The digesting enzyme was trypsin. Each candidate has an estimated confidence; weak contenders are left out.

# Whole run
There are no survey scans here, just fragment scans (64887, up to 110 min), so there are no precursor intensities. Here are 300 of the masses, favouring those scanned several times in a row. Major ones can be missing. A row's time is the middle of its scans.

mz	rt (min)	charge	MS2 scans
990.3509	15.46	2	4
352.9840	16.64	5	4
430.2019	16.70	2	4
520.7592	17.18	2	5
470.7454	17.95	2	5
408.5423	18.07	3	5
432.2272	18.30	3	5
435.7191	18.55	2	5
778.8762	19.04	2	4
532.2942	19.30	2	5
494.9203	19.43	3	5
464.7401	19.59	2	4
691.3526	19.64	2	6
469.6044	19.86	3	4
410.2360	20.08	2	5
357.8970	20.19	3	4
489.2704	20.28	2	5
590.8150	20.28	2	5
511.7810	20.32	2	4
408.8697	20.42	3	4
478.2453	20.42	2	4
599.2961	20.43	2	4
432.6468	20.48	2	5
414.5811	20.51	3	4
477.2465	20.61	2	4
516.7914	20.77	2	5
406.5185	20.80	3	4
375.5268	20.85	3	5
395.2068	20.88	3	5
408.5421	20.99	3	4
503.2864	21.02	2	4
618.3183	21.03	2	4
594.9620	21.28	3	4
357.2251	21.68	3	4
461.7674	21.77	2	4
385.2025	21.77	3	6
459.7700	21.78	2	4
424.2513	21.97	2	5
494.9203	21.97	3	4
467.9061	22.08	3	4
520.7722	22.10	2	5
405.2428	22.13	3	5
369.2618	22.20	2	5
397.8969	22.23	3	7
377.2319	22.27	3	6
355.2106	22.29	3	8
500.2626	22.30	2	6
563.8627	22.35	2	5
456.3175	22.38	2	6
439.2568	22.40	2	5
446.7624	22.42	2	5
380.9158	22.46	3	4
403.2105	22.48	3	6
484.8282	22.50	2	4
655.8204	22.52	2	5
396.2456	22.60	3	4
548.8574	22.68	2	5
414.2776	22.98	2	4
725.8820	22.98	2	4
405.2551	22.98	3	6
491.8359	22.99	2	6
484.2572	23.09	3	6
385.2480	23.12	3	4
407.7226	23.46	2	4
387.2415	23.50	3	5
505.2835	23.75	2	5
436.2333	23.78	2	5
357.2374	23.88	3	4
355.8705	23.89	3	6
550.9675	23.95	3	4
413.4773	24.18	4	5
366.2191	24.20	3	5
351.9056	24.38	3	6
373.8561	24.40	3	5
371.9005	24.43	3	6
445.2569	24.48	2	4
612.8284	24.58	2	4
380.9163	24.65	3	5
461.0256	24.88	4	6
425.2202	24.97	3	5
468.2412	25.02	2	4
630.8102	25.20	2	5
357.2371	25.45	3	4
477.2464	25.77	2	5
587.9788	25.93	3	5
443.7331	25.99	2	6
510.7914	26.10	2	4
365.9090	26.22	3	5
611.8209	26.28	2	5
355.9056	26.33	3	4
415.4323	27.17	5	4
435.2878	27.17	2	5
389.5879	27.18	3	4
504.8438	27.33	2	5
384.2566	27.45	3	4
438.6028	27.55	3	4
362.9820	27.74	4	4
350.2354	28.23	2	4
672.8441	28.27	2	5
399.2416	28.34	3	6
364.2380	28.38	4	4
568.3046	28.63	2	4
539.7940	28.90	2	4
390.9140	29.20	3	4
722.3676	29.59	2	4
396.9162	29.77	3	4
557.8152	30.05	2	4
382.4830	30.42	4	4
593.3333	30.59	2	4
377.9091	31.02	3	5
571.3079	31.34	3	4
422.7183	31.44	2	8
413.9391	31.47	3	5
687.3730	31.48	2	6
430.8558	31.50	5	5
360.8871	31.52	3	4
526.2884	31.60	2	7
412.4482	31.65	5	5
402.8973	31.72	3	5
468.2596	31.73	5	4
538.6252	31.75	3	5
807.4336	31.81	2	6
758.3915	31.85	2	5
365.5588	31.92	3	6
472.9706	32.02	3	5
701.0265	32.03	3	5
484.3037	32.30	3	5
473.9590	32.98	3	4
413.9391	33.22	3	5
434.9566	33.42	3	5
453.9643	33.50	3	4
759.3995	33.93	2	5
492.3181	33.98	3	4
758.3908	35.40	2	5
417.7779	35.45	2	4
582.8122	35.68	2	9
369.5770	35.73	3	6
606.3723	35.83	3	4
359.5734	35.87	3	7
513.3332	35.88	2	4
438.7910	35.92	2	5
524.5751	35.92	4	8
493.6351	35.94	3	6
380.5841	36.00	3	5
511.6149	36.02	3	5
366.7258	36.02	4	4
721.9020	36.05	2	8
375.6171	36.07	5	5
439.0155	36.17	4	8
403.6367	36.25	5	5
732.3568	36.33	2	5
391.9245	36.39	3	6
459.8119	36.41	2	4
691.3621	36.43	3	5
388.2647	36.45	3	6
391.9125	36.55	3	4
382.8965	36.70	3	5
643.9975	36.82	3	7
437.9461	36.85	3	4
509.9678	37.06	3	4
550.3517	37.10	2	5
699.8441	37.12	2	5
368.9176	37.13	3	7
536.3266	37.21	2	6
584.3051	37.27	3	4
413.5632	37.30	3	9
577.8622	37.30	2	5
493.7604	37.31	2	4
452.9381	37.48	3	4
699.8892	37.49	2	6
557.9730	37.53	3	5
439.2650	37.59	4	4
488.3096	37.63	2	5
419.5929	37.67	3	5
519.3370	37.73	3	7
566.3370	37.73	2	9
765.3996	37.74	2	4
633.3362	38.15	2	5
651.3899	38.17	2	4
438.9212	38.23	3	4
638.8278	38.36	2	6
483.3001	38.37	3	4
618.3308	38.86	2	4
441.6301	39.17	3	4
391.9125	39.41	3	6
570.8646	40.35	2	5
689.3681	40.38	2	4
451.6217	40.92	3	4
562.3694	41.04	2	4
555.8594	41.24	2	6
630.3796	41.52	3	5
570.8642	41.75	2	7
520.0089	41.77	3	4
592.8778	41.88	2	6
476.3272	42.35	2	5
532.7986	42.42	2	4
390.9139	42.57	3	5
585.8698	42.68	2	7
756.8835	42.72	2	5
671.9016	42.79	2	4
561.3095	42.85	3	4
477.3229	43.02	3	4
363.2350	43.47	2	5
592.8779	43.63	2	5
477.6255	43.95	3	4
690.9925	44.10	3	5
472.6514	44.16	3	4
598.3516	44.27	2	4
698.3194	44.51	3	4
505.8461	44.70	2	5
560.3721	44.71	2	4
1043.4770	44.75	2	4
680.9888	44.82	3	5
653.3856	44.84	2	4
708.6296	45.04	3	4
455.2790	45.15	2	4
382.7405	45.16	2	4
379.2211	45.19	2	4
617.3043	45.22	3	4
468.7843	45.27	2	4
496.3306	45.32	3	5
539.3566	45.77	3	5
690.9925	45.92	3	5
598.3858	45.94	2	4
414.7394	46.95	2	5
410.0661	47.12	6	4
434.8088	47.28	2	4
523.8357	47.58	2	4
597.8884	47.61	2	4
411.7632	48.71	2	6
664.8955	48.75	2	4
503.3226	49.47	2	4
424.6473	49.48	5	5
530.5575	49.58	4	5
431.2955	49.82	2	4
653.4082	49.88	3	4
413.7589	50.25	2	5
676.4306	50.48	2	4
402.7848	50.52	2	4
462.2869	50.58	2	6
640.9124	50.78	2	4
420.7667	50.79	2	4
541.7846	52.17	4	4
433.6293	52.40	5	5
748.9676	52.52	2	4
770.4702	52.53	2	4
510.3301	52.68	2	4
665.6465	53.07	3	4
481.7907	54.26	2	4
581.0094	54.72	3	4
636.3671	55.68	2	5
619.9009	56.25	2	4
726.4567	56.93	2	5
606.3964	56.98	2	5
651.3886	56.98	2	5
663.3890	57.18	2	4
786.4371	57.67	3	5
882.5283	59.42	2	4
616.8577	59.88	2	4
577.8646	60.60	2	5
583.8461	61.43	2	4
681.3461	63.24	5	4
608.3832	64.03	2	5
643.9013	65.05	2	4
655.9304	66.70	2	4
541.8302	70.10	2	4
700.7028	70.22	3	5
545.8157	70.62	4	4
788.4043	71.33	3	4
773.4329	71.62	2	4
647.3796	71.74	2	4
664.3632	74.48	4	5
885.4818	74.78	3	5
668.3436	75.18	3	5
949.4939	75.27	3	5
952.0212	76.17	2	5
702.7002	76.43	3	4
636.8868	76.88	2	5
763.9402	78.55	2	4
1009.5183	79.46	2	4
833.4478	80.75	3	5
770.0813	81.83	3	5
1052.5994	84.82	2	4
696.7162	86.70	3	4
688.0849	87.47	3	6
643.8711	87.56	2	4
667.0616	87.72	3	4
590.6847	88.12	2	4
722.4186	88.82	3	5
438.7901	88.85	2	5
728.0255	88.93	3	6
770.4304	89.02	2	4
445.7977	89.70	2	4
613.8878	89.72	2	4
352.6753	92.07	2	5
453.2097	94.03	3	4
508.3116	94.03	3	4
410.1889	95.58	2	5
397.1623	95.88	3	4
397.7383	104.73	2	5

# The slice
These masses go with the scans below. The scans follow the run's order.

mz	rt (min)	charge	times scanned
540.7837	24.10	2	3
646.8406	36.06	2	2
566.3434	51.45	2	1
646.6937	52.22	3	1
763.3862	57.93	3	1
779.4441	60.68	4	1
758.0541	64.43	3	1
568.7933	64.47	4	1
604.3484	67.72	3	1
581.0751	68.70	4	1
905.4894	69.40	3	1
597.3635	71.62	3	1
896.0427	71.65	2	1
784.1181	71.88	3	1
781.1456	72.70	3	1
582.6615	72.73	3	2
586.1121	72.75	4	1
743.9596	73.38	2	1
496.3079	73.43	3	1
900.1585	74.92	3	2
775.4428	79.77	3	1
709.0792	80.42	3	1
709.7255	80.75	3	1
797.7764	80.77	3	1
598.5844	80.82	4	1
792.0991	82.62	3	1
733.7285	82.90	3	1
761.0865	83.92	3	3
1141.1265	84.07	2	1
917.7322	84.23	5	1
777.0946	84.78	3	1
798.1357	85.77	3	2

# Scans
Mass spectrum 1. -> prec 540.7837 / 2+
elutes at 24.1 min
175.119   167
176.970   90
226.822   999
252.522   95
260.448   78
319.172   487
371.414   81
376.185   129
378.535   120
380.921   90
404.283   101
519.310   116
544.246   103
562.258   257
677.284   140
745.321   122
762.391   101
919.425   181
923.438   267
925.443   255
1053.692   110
Interpreted peaks: 175.119 is y1, 319.172 is y3, 562.258 is y5, 677.284 is y6, 404.283 is b1, 519.310 is b2, 762.391 is b4, 544.246 is y5-18
Potential peptides:
  [TMTpro]-VN[Deamidated]QDGSR | high, 98%

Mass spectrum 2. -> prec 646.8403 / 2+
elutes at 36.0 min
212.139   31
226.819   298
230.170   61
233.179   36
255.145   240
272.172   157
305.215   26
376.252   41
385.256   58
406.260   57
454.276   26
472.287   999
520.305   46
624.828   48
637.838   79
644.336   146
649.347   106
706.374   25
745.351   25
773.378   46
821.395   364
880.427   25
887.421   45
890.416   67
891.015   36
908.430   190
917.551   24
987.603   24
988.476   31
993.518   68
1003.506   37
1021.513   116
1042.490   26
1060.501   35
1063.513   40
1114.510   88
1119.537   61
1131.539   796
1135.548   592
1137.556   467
Interpreted peaks: 272.172 is y2, 385.256 is y3, 472.287 is y4, 644.336 is y6, 773.378 is y7, 887.421 is y8, 406.260 is b1, 520.305 is b2, 649.347 is b3, 706.374 is b4, 821.395 is b5, 908.430 is b6, 1021.513 is b7, 255.145 is y2-17, 454.276 is y4-18, 890.416 is b6-18, 1003.506 is b7-18, 880.427 is a6, 993.518 is a7, 637.838 is p-18^2+, 305.215 is cleaved tag
Potential peptides:
  [TMTpro]-TNEGDSLPR | high, 99%

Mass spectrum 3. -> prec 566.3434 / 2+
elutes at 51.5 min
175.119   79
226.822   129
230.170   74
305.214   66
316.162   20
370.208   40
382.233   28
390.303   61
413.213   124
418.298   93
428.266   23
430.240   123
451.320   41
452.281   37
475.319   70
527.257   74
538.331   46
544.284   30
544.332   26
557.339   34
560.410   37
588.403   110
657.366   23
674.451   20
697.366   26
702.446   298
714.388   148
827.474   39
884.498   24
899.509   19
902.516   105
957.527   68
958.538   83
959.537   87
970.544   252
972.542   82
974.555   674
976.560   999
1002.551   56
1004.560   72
Interpreted peaks: 175.119 is y1, 430.240 is y4, 544.284 is y5, 657.366 is y6, 714.388 is y7, 418.298 is b1, 475.319 is b2, 588.403 is b3, 702.446 is b4, 316.162 is y3-17, 413.213 is y4-17, 527.257 is y5-17, 697.366 is y7-17, 390.303 is a1, 560.410 is a3, 674.451 is a4, 557.339 is p-18^2+, 305.214 is cleaved tag
Potential peptides:
  [TMTpro]-IGLNPTGR | high, 99%

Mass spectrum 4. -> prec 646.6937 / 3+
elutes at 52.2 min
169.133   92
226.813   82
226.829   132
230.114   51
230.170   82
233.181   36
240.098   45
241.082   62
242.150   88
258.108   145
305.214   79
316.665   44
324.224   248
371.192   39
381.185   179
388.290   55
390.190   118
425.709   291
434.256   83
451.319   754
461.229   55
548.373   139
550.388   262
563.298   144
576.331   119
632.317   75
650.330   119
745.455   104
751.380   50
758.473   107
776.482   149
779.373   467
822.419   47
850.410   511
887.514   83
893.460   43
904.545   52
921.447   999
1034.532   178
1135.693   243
Interpreted peaks: 451.319 is y1, 550.388 is y2, 324.224 is y3^2+, 776.482 is y4, 904.545 is y5, 434.256 is b1, 563.298 is b2, 650.330 is b3, 779.373 is b4, 850.410 is b5, 921.447 is b6, 1034.532 is b7, 758.473 is y4-18, 887.514 is y5-17, 632.317 is b3-18, 751.380 is a4, 822.419 is a5, 230.114 is internal QE-28, 240.098 is internal QE-18, 242.150 is internal IQ, 258.108 is internal QE, 371.192 is internal IQE, 305.214 is cleaved tag
Potential peptides:
  [TMTpro]-EESEAAIQEPVK[TMTpro] | high, 99%

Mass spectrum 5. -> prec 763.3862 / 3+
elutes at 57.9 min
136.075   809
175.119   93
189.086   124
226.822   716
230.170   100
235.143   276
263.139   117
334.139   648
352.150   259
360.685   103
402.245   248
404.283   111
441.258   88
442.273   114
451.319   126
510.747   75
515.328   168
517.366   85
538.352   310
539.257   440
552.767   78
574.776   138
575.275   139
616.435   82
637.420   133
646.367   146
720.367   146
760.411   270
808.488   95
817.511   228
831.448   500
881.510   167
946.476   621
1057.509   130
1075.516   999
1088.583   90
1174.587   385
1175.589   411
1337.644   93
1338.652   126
Interpreted peaks: 451.319 is y1, 538.352 is y2, 637.420 is y3, 881.510 is y5, 441.258 is y5^2+, 442.273 is b1, 720.367 is b3, 360.685 is b3^2+, 510.747 is b5^2+, 539.257 is b6^2+, 574.776 is b7^2+, 817.511 is y5-64, 136.075 is imm. Y, 575.275 is b7^2+ isotope
Potential peptides:
  [TMTpro]-HYDWNGAMQPM[Oxidation]VSK[TMTpro] | high, 99%

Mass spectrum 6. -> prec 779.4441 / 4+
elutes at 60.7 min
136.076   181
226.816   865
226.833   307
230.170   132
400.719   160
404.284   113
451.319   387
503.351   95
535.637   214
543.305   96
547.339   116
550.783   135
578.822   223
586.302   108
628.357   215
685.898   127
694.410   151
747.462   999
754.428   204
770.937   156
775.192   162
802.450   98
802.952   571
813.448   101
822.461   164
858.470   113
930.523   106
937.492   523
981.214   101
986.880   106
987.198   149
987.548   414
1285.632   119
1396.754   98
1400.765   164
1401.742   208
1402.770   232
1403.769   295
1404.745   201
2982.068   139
Interpreted peaks: 451.319 is y1, 930.523 is y12^2+, 400.719 is b4^2+, 543.305 is b7^2+, 578.822 is b8^2+, 628.357 is b9^2+, 822.461 is b13^2+, 770.937 is y9-18^2+, 813.448 is b13-18^2+, 775.192 is p-17^4+
Potential peptides:
  [TMTpro]-RSHDALTAVTSLSVDK[TMTpro]TSGEK[TMTpro] | fairly high, 90%

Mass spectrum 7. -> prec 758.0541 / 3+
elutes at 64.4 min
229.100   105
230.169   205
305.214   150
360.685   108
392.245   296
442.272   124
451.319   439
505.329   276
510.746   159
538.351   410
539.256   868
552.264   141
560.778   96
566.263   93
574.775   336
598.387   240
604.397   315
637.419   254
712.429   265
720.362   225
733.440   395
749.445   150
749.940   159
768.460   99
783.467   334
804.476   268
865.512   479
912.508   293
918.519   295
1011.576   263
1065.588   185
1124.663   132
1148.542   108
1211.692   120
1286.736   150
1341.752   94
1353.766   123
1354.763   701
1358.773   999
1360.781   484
Against scan 5, the neutral mass is about 16.00 Da lighter. The peaks in common include that scan's b3, b3^2+, b5^2+, b6^2+, b7^2+, y1, y2 and y3. Shifted by that mass: scan 5's y5 to 865.512.
Interpreted peaks: 451.319 is y1, 538.351 is y2, 637.419 is y3, 768.460 is y4, 865.512 is y5, 442.272 is b1, 720.362 is b3, 360.685 is b3^2+, 510.746 is b5^2+, 539.256 is b6^2+, 1148.542 is b7, 574.775 is b7^2+, 566.263 is b7-17^2+, 305.214 is cleaved tag
Potential peptides:
  [TMTpro]-HYDWNGAMQPMVSK[TMTpro] | high, 99%
Likely interfering peptide: [TMTpro]-SIVEANFK[TMTpro], charge 2, m/z 758.45; its peaks: 505.329 is b2, 598.387 is y2, 604.397 is b3, 712.429 is y3, 733.440 is b4, 783.467 is y4, 804.476 is b5, 912.508 is y5, 918.519 is b6, 1011.576 is y6, 1065.588 is b7, 1124.663 is y7

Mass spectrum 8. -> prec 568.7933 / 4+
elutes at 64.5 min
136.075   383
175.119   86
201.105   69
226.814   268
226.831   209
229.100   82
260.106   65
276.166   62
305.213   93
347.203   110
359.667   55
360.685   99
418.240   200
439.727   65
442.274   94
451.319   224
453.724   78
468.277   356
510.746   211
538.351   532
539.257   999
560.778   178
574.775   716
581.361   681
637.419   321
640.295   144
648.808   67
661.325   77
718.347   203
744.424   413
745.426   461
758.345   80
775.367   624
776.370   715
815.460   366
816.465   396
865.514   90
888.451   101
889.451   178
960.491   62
The same neutral mass as scan 7, at another charge and at about the same time. The peaks in common include scan 7's b3^2+, b5^2+, b6^2+, b7^2+, y1, y2, y3 and y5.
Interpreted peaks: 451.319 is y1, 538.351 is y2, 637.419 is y3, 865.514 is y5, 442.274 is b1, 360.685 is b3^2+, 453.724 is b4^2+, 510.746 is b5^2+, 539.257 is b6^2+, 574.775 is b7^2+, 640.295 is b8^2+, 260.106 is internal GAM, 136.075 is imm. Y, 305.213 is cleaved tag
Potential peptides:
  [TMTpro]-HYDWNGAMQPMVSK[TMTpro] | high, 99%
Likely interfering peptide: [TMTpro]-YIYALGGNEAATR, charge 3, m/z 568.31; its peaks: 175.119 is y1, 276.166 is y2, 347.203 is y3, 418.240 is y4, 581.361 is b2, 661.325 is y6, 718.347 is y7, 744.424 is b3, 775.367 is y8, 815.460 is b4, 888.451 is y9

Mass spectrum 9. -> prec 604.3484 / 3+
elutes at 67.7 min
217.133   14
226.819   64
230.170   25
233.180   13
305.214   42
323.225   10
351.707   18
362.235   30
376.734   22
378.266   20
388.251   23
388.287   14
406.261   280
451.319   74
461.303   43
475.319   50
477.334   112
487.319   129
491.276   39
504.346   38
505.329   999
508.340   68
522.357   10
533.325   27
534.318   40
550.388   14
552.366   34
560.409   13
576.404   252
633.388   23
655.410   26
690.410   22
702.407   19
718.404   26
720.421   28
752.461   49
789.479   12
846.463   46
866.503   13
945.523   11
Interpreted peaks: 451.319 is y1, 508.340 is y2, 655.410 is y3, 752.461 is y4, 376.734 is y4^2+, 866.503 is y5, 362.235 is b1, 475.319 is b2, 718.404 is b4, 846.463 is b5, 945.523 is b6, 690.410 is a4, 305.214 is cleaved tag
Potential peptides:
  [TMTpro]-GLENQVNPFGK[TMTpro] | fairly high, 90%

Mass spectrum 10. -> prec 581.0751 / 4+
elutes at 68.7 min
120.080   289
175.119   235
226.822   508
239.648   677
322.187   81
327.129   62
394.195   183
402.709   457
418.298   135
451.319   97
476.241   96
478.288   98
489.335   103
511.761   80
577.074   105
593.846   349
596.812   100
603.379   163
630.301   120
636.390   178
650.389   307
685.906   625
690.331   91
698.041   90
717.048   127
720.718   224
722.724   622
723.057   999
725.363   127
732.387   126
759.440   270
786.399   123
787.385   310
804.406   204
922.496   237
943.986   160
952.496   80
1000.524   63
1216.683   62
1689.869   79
Interpreted peaks: 175.119 is y1, 478.288 is y3, 239.648 is y3^2+, 804.406 is y6, 402.709 is y6^2+, 476.241 is y7^2+, 511.761 is y8^2+, 596.812 is y10^2+, 725.363 is y12^2+, 952.496 is y16^2+, 418.298 is b1, 489.335 is b2, 603.379 is b3, 593.846 is b8^2+, 650.389 is b9^2+, 685.906 is b10^2+, 759.440 is b11^2+, 922.496 is b14^2+, 690.331 is y5-17, 786.399 is y6-18, 787.385 is y6-17, 394.195 is y6-17^2+, 943.986 is y16-17^2+, 327.129 is internal PND, 630.301 is internal PNDFR, 120.080 is imm. F
Potential peptides:
  [TMTpro]-LANLREQGIAFPNDFRR | high, 99%

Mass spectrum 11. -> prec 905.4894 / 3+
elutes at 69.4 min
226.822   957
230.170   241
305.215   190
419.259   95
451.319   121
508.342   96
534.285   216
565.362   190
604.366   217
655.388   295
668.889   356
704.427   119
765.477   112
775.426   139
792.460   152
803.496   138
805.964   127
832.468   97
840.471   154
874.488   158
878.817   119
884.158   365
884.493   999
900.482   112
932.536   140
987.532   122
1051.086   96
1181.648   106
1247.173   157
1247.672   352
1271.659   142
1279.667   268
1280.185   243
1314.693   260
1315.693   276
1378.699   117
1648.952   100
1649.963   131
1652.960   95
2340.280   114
Interpreted peaks: 655.388 is y6, 840.471 is y8, 987.532 is y9, 1378.699 is y12, 419.259 is b1, 534.285 is b2, 775.426 is b4, 604.366 is b5^2+, 668.889 is b6^2+, 1314.693 is y12-64, 884.158 is p-64^3+, 305.215 is cleaved tag, 884.493 is p-64^3+ isotope, 1315.693 is y12-64 isotope
Potential peptides:
  [TMTpro]-NDQLK[TMTpro]EPM[Oxidation]FFGQPVNVAR | fairly high, 90%
Likely interfering peptide: [TMTpro]-QATVVELTVGGK[TMTpro], charge 2, m/z 905.55; its peaks: 451.319 is y1, 508.342 is y2, 565.362 is y3, 704.427 is b4, 765.477 is y5, 803.496 is b5, 932.536 is b6

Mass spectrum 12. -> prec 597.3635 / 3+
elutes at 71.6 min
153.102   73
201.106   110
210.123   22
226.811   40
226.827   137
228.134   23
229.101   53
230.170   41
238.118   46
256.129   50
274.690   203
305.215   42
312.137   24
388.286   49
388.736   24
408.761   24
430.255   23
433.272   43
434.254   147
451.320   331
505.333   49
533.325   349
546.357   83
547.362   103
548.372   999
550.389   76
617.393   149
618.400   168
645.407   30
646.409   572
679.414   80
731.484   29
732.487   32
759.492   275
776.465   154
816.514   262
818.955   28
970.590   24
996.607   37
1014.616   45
Interpreted peaks: 451.320 is y1, 548.372 is y2, 274.690 is y2^2+, 679.414 is y3, 776.465 is y4, 388.736 is y4^2+, 434.254 is b1, 533.325 is b2, 646.409 is b3, 759.492 is b4, 816.514 is b5, 1014.616 is b7, 430.255 is y5-18^2+, 996.607 is b7-18, 505.333 is a2, 201.106 is internal PM-28, 229.101 is internal PM, 238.118 is internal GPT-18, 256.129 is internal GPT, 305.215 is cleaved tag
Potential peptides:
  [TMTpro]-EVIIGPTPMPK[TMTpro] | high, 99%

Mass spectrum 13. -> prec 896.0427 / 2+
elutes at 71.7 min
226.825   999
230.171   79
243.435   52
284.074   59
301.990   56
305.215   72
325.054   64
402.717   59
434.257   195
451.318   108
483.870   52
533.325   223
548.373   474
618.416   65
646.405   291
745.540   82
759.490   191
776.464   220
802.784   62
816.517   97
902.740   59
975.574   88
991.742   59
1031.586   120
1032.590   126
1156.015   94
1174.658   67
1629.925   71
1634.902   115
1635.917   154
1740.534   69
Interpreted peaks: 451.318 is y1, 548.373 is y2, 776.464 is y4, 1031.586 is y7, 434.257 is b1, 533.325 is b2, 646.405 is b3, 759.490 is b4, 816.517 is b5, 618.416 is a3, 305.215 is cleaved tag, 1032.590 is y7 isotope
Potential peptides:
  [TMTpro]-EVIIGPTPMPK[TMTpro] at M+1 | high, 99%

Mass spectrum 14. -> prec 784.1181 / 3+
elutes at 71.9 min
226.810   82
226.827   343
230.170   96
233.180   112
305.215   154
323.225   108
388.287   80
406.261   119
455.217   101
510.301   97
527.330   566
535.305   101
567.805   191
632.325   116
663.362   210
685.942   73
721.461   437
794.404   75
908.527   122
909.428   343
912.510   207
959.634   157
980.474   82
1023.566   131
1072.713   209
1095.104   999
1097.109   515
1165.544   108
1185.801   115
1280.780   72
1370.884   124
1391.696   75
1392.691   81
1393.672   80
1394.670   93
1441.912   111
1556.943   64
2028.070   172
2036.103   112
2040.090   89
Interpreted peaks: 527.330 is y5, 959.634 is y6, 1072.713 is y7, 1185.801 is y8, 1370.884 is y10, 685.942 is y10^2+, 1441.912 is y11, 721.461 is y11^2+, 1556.943 is y12, 908.527 is y15^2+, 406.261 is b1, 535.305 is b2, 663.362 is b4, 794.404 is b5, 909.428 is b6, 980.474 is b7, 1165.544 is b9, 912.510 is b12^2+, 510.301 is y5-17, 305.215 is cleaved tag
Potential peptides:
  [TMTpro]-TEGAMDAGQLLK[TMTpro]PALAR | high, 99%

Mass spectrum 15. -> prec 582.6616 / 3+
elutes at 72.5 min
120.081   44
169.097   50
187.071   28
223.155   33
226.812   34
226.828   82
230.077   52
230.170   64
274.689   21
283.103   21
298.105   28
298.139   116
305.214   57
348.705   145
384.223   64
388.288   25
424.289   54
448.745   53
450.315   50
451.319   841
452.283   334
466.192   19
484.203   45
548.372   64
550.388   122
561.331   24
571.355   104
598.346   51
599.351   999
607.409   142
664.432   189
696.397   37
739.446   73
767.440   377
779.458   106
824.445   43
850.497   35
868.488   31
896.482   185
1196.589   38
Interpreted peaks: 451.319 is y1, 550.388 is y2, 607.409 is y3, 664.432 is y4, 779.458 is y5, 850.497 is y6, 452.283 is b1, 599.351 is b2, 696.397 is b3, 767.440 is b4, 896.482 is b5, 1196.589 is b9, 424.289 is a1, 571.355 is a2, 739.446 is a4, 868.488 is a5, 169.097 is internal PA, 187.071 is internal AN[Deamidated], 230.077 is internal N[Deamidated]GG, 298.139 is internal PAE, 484.203 is internal PAEAN[Deamidated], 120.081 is imm. F, 305.214 is cleaved tag
Potential peptides:
  [TMTpro]-FFPAEAN[Deamidated]GGVK[TMTpro] | high, 99%

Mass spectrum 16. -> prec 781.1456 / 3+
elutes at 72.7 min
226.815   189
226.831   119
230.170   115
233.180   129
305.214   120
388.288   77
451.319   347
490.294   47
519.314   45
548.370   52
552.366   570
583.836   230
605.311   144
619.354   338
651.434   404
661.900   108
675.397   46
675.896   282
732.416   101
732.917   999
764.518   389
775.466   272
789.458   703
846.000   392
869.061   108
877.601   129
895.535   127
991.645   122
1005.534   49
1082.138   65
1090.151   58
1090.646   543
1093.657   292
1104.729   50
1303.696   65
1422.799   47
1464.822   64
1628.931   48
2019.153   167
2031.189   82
Interpreted peaks: 451.319 is y1, 552.366 is y2, 651.434 is y3, 764.518 is y4, 877.601 is y5, 991.645 is y6, 1104.729 is y7, 869.061 is y10^2+, 490.294 is b2, 519.314 is b4^2+, 583.836 is b5^2+, 619.354 is b6^2+, 675.896 is b7^2+, 1464.822 is b8, 732.917 is b8^2+, 789.458 is b9^2+, 846.000 is b10^2+, 895.535 is b11^2+, 775.466 is p-17^3+, 305.214 is cleaved tag
Potential peptides:
  [TMTpro]-GQDK[TMTpro]EALNILVTK[TMTpro] | high, 99%

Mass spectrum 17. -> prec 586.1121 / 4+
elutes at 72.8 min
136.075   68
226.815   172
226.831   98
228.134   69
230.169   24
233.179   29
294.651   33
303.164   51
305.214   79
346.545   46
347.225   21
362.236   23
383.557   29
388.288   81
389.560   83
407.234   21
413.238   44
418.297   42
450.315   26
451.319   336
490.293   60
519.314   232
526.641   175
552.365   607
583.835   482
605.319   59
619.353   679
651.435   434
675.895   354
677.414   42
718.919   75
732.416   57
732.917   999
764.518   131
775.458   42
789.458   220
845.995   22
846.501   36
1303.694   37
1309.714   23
The same neutral mass as scan 16, at another charge and at about the same time. Recurring here: scan 16's b7^2+, b8^2+, b9^2+, b10^2+, y1, y2, y3 and y4.
Interpreted peaks: 451.319 is y1, 552.365 is y2, 651.435 is y3, 764.518 is y4, 362.236 is b1, 490.293 is b2, 605.319 is b3, 519.314 is b4^2+, 583.835 is b5^2+, 619.353 is b6^2+, 675.895 is b7^2+, 732.917 is b8^2+, 789.458 is b9^2+, 845.995 is b10^2+, 228.134 is internal LN, 305.214 is cleaved tag, 846.501 is b10^2+ isotope
Potential peptides:
  [TMTpro]-GQDK[TMTpro]EALNILVTK[TMTpro] | high, 99%

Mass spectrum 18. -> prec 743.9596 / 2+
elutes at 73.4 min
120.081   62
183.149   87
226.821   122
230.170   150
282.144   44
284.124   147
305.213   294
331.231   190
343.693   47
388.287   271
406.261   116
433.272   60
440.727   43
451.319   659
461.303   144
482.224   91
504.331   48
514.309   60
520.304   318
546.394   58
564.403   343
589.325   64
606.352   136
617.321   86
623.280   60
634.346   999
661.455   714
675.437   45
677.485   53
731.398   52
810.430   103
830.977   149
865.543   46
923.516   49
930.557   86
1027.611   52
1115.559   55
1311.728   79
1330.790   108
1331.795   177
Interpreted peaks: 451.319 is y1, 564.403 is y2, 677.485 is y3, 433.272 is b1, 810.430 is b4, 923.516 is b5, 546.394 is y2-18, 305.213 is cleaved tag
Potential peptides:
  [TMTpro]-QYVDLLK[TMTpro] | high, 98%

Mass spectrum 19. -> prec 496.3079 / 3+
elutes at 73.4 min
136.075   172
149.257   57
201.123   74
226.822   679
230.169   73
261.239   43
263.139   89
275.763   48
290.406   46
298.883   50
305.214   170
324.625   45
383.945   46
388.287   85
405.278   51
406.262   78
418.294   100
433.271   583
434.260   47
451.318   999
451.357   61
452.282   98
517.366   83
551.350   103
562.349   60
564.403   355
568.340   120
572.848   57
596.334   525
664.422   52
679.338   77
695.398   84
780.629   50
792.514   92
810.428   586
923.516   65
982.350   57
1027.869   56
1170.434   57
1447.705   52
Same neutral mass as scan 18, at another charge and at about the same time. Recurring here: scan 18's b1, b4, b5, y1 and y2.
Interpreted peaks: 451.318 is y1, 564.403 is y2, 792.514 is y4, 433.271 is b1, 596.334 is b2, 695.398 is b3, 810.428 is b4, 923.516 is b5, 405.278 is a1, 568.340 is a2, 263.139 is internal YV, 136.075 is imm. Y, 305.214 is cleaved tag
Potential peptides:
  [TMTpro]-QYVDLLK[TMTpro] | high, 99%

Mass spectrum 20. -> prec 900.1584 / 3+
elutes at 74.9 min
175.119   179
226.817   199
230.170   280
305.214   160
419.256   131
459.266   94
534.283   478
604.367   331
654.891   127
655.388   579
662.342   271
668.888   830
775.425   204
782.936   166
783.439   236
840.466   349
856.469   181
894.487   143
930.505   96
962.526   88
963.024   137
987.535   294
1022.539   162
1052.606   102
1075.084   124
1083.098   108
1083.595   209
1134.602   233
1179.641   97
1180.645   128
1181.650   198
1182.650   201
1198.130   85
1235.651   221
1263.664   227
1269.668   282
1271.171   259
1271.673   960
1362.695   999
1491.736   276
Against scan 11, this peptide measures about 15.99 Da lighter. Shared peaks include that scan's b1, b2, b4, b5^2+, b6^2+, y6, y8 and y9. Moved by the same mass: that scan's y12 to 1362.695.
Interpreted peaks: 175.119 is y1, 459.266 is y4, 655.388 is y6, 783.439 is y7, 840.466 is y8, 987.535 is y9, 1134.602 is y10, 1362.695 is y12, 1491.736 is y13, 962.526 is y14^2+, 1083.098 is y16^2+, 419.256 is b1, 534.283 is b2, 662.342 is b3, 775.425 is b4, 604.367 is b5^2+, 668.888 is b6^2+, 782.936 is b8^2+, 856.469 is b9^2+, 1022.539 is b12^2+, 894.487 is p-17^3+, 305.214 is cleaved tag, 963.024 is y14^2+ isotope, 1083.595 is y16^2+ isotope
Potential peptides:
  [TMTpro]-NDQLK[TMTpro]EPMFFGQPVNVAR | high, 99%

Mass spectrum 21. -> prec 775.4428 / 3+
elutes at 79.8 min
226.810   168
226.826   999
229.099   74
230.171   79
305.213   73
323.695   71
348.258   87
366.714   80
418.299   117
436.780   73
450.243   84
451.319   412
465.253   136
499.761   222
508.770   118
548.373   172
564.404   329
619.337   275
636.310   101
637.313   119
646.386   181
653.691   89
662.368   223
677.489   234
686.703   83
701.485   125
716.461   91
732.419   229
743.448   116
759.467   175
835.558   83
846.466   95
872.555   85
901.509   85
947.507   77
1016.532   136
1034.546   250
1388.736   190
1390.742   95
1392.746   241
Interpreted peaks: 451.319 is y1, 564.404 is y2, 677.489 is y3, 835.558 is y5, 619.337 is b4, 732.419 is b5, 846.466 is b6, 947.507 is b7, 1034.546 is b8, 1016.532 is b8-18, 305.213 is cleaved tag
Potential peptides:
  [TMTpro]-GGEAINTSPMLNSALLK[TMTpro] | high, 99%

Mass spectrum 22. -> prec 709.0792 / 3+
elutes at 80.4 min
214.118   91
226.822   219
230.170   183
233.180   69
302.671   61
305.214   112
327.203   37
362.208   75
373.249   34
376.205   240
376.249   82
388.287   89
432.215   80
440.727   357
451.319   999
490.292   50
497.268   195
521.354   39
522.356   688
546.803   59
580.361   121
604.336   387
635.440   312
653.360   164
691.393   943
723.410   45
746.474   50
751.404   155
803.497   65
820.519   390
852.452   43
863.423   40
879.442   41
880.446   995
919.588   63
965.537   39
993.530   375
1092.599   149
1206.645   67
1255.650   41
Interpreted peaks: 451.319 is y1, 522.356 is y2, 635.440 is y3, 820.519 is y5, 919.588 is y6, 376.249 is b1, 490.292 is b2, 604.336 is b3, 751.404 is b4, 880.446 is b5, 993.530 is b6, 1092.599 is b7, 1206.645 is b8, 746.474 is y4-17, 803.497 is y5-17, 863.423 is b5-17, 723.410 is a4, 852.452 is a5, 965.537 is a6, 214.118 is internal VN, 327.203 is internal IVN, 305.214 is cleaved tag
Potential peptides:
  [TMTpro]-ANNFEIVNVGQLAK[TMTpro] | high, 99%

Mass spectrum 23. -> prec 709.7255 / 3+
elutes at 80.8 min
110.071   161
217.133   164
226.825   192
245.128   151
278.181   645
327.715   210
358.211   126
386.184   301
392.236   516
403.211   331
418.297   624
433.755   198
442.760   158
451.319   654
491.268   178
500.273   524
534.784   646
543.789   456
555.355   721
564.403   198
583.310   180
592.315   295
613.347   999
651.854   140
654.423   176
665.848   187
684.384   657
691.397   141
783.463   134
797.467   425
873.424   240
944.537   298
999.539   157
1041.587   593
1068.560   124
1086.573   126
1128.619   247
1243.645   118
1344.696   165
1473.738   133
Interpreted peaks: 403.211 is y3, 613.347 is y5, 684.384 is y6, 797.467 is y7, 944.537 is y8, 1041.587 is y9, 1128.619 is y10, 1243.645 is y11, 1344.696 is y12, 1473.738 is y13, 418.297 is b1, 555.355 is b2, 278.181 is b2^2+, 654.423 is b3, 327.715 is b3^2+, 783.463 is b4, 392.236 is b4^2+, 442.760 is b5^2+, 999.539 is b6, 500.273 is b6^2+, 1086.573 is b7, 543.789 is b7^2+, 592.315 is b8^2+, 665.848 is b9^2+, 386.184 is y3-17, 433.755 is b5-18^2+, 491.268 is b6-18^2+, 1068.560 is b7-18, 534.784 is b7-18^2+, 583.310 is b8-18^2+, 217.133 is internal PF-28, 245.128 is internal PF, 358.211 is internal PFL, 110.071 is imm. H
Potential peptides:
  [TMTpro]-IHVETDSPFLAPIPMR | high, 99%

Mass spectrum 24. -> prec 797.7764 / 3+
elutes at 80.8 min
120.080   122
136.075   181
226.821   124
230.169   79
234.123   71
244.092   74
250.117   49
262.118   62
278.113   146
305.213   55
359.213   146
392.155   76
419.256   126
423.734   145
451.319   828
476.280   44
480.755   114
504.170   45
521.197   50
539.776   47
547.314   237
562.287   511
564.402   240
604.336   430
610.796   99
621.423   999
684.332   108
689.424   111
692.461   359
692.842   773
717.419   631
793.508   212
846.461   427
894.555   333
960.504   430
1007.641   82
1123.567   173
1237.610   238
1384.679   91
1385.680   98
Interpreted peaks: 451.319 is y1, 564.402 is y2, 621.423 is y3, 692.461 is y4, 793.508 is y5, 894.555 is y6, 1007.641 is y7, 419.256 is b1, 476.280 is b2, 547.314 is b3, 604.336 is b4, 717.419 is b5, 846.461 is b6, 960.504 is b7, 1123.567 is b8, 1237.610 is b9, 1384.679 is b10, 689.424 is a5, 234.123 is internal NF-28, 244.092 is internal EN, 250.117 is internal NY-28, 262.118 is internal NF, 278.113 is internal NY, 392.155 is internal NYN, 521.197 is internal ENYN, 120.080 is imm. F, 136.075 is imm. Y, 305.213 is cleaved tag, 1385.680 is b10 isotope
Potential peptides:
  [TMTpro]-NGAGIENYNFITTAGLK[TMTpro] | high, 99%

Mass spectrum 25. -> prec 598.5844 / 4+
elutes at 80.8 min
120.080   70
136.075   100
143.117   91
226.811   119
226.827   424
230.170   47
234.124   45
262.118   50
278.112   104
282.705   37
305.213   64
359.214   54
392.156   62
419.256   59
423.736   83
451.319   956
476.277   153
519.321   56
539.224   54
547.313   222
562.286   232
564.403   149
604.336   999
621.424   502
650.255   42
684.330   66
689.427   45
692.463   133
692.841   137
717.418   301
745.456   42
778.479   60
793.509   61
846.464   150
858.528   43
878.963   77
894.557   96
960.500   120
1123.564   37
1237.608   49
The same neutral mass as scan 24, at another charge and at about the same time. Shared peaks include that scan's b8, b9, y1, y2, y3, y4, y5 and y6.
Interpreted peaks: 451.319 is y1, 564.403 is y2, 282.705 is y2^2+, 621.424 is y3, 692.463 is y4, 793.509 is y5, 894.557 is y6, 419.256 is b1, 476.277 is b2, 547.313 is b3, 604.336 is b4, 717.418 is b5, 846.464 is b6, 960.500 is b7, 1123.564 is b8, 1237.608 is b9, 519.321 is a3, 689.427 is a5, 234.124 is internal NF-28, 262.118 is internal NF, 278.112 is internal NY, 392.156 is internal NYN, 539.224 is internal NYNF, 120.080 is imm. F, 136.075 is imm. Y, 305.213 is cleaved tag
Potential peptides:
  [TMTpro]-NGAGIENYNFITTAGLK[TMTpro] | high, 99%

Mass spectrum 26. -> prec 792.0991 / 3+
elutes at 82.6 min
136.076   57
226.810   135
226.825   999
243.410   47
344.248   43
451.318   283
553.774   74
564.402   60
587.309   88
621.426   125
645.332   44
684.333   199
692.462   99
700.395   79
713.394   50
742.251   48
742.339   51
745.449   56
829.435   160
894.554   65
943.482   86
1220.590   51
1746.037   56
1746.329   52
Relative to scan 24, the neutral mass is about 17.03 Da lighter. The peaks in common include that scan's y1, y2, y3, y4 and y6. Shifted by that mass: scan 24's b4 to 587.309, b5 to 700.395, b6 to 829.435, b7 to 943.482, b9 to 1220.590.
Interpreted peaks: 451.318 is y1, 564.402 is y2, 621.426 is y3, 692.462 is y4, 894.554 is y6, 587.309 is b4, 700.395 is b5, 829.435 is b6, 943.482 is b7, 1220.590 is b9, 136.076 is imm. Y
Potential peptides:
  [TMTpro]-N[Ammonia-loss]GAGIENYNFITTAGLK[TMTpro] | medium, 70%
  another sequence or form | very low, 30%

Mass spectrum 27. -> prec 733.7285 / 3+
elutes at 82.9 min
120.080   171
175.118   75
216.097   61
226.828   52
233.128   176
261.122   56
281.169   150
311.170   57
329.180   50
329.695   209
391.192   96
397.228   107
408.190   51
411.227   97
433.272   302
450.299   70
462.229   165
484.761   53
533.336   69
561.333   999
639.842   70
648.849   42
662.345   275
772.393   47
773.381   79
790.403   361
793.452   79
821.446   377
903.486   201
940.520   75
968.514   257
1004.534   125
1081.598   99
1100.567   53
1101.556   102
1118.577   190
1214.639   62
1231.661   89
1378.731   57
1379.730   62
Interpreted peaks: 175.118 is y1, 391.192 is y3, 462.229 is y4, 662.345 is y6, 790.403 is y7, 903.486 is y8, 1004.534 is y9, 1118.577 is y10, 1231.661 is y11, 1378.731 is y12, 433.272 is b1, 561.333 is b2, 821.446 is b4, 968.514 is b5, 1081.598 is b6, 772.393 is y7-18, 773.381 is y7-17, 1100.567 is y10-18, 1101.556 is y10-17, 1214.639 is y11-17, 533.336 is a2, 793.452 is a4, 940.520 is a5, 216.097 is internal NT, 233.128 is internal PY-28, 261.122 is internal PY, 311.170 is internal LNT-18, 329.180 is internal LNT, 408.190 is internal PYF, 120.080 is imm. F, 1379.730 is y12 isotope
Potential peptides:
  [TMTpro]-QQPYFLNTLQTVASER | high, 99%

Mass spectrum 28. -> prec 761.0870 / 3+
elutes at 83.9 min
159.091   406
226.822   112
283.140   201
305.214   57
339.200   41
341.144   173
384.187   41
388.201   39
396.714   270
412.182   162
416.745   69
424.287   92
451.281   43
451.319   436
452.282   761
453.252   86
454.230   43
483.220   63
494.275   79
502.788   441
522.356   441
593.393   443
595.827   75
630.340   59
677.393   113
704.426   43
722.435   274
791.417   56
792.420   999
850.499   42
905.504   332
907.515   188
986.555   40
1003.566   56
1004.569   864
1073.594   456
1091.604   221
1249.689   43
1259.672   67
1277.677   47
Interpreted peaks: 451.319 is y1, 522.356 is y2, 593.393 is y3, 722.435 is y4, 850.499 is y5, 907.515 is y6, 502.788 is y7^2+, 595.827 is y8^2+, 452.282 is b1, 677.393 is b3, 792.420 is b4, 905.504 is b5, 1004.569 is b6, 1091.604 is b7, 1277.677 is b8, 704.426 is y4-18, 416.745 is y5-18^2+, 494.275 is y7-17^2+, 630.340 is y9-18^2+, 986.555 is b6-18, 1073.594 is b7-18, 1259.672 is b8-18, 424.287 is a1, 1249.689 is a8, 283.140 is internal PGQ, 341.144 is internal PQD, 412.182 is internal PGQE, 454.230 is internal PQDI, 483.220 is internal PGQEA, 159.091 is imm. W, 305.214 is cleaved tag
Potential peptides:
  [TMTpro]-FPQDIVSWPGQEAAK[TMTpro] | high, 99%

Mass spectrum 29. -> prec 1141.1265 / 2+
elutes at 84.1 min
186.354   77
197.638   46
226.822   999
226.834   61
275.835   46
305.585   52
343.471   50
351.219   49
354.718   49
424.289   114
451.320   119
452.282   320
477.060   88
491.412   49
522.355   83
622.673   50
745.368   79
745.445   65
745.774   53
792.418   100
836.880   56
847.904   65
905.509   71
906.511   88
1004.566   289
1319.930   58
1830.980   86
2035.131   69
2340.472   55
The same neutral mass as scan 28, in a different charge state and at about the same time. Recurring here: that scan's b1, b4, b5, b6, y1 and y2.
Interpreted peaks: 451.320 is y1, 522.355 is y2, 452.282 is b1, 792.418 is b4, 905.509 is b5, 1004.566 is b6, 424.289 is a1
Potential peptides:
  [TMTpro]-FPQDIVSWPGQEAAK[TMTpro] | fairly high, 90%

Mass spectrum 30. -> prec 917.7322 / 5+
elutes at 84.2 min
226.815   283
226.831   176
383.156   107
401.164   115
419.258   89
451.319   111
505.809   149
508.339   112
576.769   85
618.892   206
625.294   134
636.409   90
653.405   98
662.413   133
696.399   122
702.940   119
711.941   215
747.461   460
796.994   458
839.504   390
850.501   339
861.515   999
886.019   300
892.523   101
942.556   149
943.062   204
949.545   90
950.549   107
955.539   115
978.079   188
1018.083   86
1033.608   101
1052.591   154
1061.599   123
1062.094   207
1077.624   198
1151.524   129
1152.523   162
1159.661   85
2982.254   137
Interpreted peaks: 451.319 is y1, 839.504 is y5, 636.409 is y6^2+, 850.501 is y10^2+, 886.019 is y11^2+, 942.556 is y12^2+, 978.079 is y13^2+, 1077.624 is y15^2+, 505.809 is b4^2+, 618.892 is b6^2+, 662.413 is b7^2+, 711.941 is b8^2+, 747.461 is b9^2+, 796.994 is b10^2+, 861.515 is b11^2+, 1018.083 is b14^2+, 1061.599 is b15^2+, 1159.661 is b17^2+, 653.405 is b7-18^2+, 702.940 is b8-18^2+, 1052.591 is b15-18^2+, 401.164 is internal PTDS, 943.062 is y12^2+ isotope, 1062.094 is b15^2+ isotope
Potential peptides:
  [TMTpro]-GK[TMTpro]TDLISVAVEPTDSPVIAQALAGEEIK[TMTpro]PGPHK[TMTpro] | high, 99%
Likely interfering peptide: [TMTpro]-NPGADDYNPLYIYGPVGMGK[TMTpro], charge 3, m/z 917.14; its peaks: 508.339 is y2, 696.399 is y4, 892.523 is y6, 949.545 is y7, 1151.524 is b8

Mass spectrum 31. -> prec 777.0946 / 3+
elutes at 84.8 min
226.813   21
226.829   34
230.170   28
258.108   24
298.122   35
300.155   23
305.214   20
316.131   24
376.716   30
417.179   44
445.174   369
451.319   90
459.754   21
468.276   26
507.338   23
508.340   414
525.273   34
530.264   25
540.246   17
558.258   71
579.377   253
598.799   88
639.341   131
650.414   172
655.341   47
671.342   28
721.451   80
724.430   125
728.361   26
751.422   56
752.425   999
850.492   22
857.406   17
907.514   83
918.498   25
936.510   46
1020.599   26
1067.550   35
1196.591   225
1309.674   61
Interpreted peaks: 451.319 is y1, 508.340 is y2, 579.377 is y3, 650.414 is y4, 721.451 is y5, 850.492 is y6, 907.514 is y7, 1020.599 is y8, 468.276 is b1, 639.341 is b3, 752.425 is b4, 936.510 is b6, 1067.550 is b7, 1196.591 is b8, 1309.674 is b9, 918.498 is b6-18, 724.430 is a4, 258.108 is internal GEA, 298.122 is internal PSM-18, 300.155 is internal LGE, 316.131 is internal PSM, 445.174 is internal PSME, 558.258 is internal PSMEI, 671.342 is internal PSMEIL, 305.214 is cleaved tag
Potential peptides:
  [TMTpro]-YNGIPSMEILGEAAAGK[TMTpro] | high, 99%

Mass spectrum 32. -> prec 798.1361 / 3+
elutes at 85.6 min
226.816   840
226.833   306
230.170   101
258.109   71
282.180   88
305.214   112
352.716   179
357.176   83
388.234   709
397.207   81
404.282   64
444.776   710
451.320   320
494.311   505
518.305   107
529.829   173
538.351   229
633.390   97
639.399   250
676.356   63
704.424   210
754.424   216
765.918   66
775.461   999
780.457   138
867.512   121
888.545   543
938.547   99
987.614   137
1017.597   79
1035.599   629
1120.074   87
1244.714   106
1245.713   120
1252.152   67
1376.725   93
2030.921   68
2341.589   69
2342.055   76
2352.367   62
Interpreted peaks: 451.320 is y1, 538.351 is y2, 639.399 is y3, 754.424 is y4, 867.512 is y5, 938.547 is y6, 1035.599 is y7, 518.305 is y7^2+, 404.282 is b1, 633.390 is b4, 704.424 is b5, 775.461 is b6, 888.545 is b7, 987.614 is b8, 1244.714 is b11, 1017.597 is y7-18, 258.109 is internal AAD, 282.180 is internal IPA, 357.176 is internal VAAD, 397.207 is internal ADIP, 305.214 is cleaved tag, 1245.713 is b11 isotope
Potential peptides:
  [TMTpro]-VTAGAALVAADIPALDTSK[TMTpro] | high, 99%

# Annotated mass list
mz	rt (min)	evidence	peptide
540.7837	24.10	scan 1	[TMTpro]-VN[Deamidated]QDGSR
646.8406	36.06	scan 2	[TMTpro]-TNEGDSLPR
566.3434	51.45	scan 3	[TMTpro]-IGLNPTGR
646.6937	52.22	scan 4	[TMTpro]-EESEAAIQEPVK[TMTpro]
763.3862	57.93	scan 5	[TMTpro]-HYDWNGAMQPM[Oxidation]VSK[TMTpro]
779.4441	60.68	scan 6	[TMTpro]-RSHDALTAVTSLSVDK[TMTpro]TSGEK[TMTpro]
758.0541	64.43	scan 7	[TMTpro]-HYDWNGAMQPMVSK[TMTpro]
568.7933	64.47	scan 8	[TMTpro]-HYDWNGAMQPMVSK[TMTpro]
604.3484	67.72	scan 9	[TMTpro]-GLENQVNPFGK[TMTpro]
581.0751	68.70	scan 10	[TMTpro]-LANLREQGIAFPNDFRR
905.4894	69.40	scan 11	[TMTpro]-NDQLK[TMTpro]EPM[Oxidation]FFGQPVNVAR
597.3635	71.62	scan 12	[TMTpro]-EVIIGPTPMPK[TMTpro]
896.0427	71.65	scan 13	[TMTpro]-EVIIGPTPMPK[TMTpro] at M+1
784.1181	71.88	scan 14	[TMTpro]-TEGAMDAGQLLK[TMTpro]PALAR
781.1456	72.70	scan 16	[TMTpro]-GQDK[TMTpro]EALNILVTK[TMTpro]
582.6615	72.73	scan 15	[TMTpro]-FFPAEAN[Deamidated]GGVK[TMTpro]
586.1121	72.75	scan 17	[TMTpro]-GQDK[TMTpro]EALNILVTK[TMTpro]
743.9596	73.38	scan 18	[TMTpro]-QYVDLLK[TMTpro]
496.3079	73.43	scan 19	[TMTpro]-QYVDLLK[TMTpro]
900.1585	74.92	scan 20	[TMTpro]-NDQLK[TMTpro]EPMFFGQPVNVAR
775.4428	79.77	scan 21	[TMTpro]-GGEAINTSPMLNSALLK[TMTpro]
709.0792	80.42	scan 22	[TMTpro]-ANNFEIVNVGQLAK[TMTpro]
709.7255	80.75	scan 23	[TMTpro]-IHVETDSPFLAPIPMR
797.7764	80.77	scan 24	[TMTpro]-NGAGIENYNFITTAGLK[TMTpro]
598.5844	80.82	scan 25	[TMTpro]-NGAGIENYNFITTAGLK[TMTpro]
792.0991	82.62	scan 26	[TMTpro]-N[Ammonia-loss]GAGIENYNFITTAGLK[TMTpro] (uncertain)
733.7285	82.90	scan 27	[TMTpro]-QQPYFLNTLQTVASER
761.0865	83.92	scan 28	[TMTpro]-FPQDIVSWPGQEAAK[TMTpro]
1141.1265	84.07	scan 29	[TMTpro]-FPQDIVSWPGQEAAK[TMTpro]
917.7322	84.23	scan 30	[TMTpro]-GK[TMTpro]TDLISVAVEPTDSPVIAQALAGEEIK[TMTpro]PGPHK[TMTpro]
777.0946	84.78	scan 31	[TMTpro]-YNGIPSMEILGEAAAGK[TMTpro]
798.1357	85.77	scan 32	[TMTpro]-VTAGAALVAADIPALDTSK[TMTpro]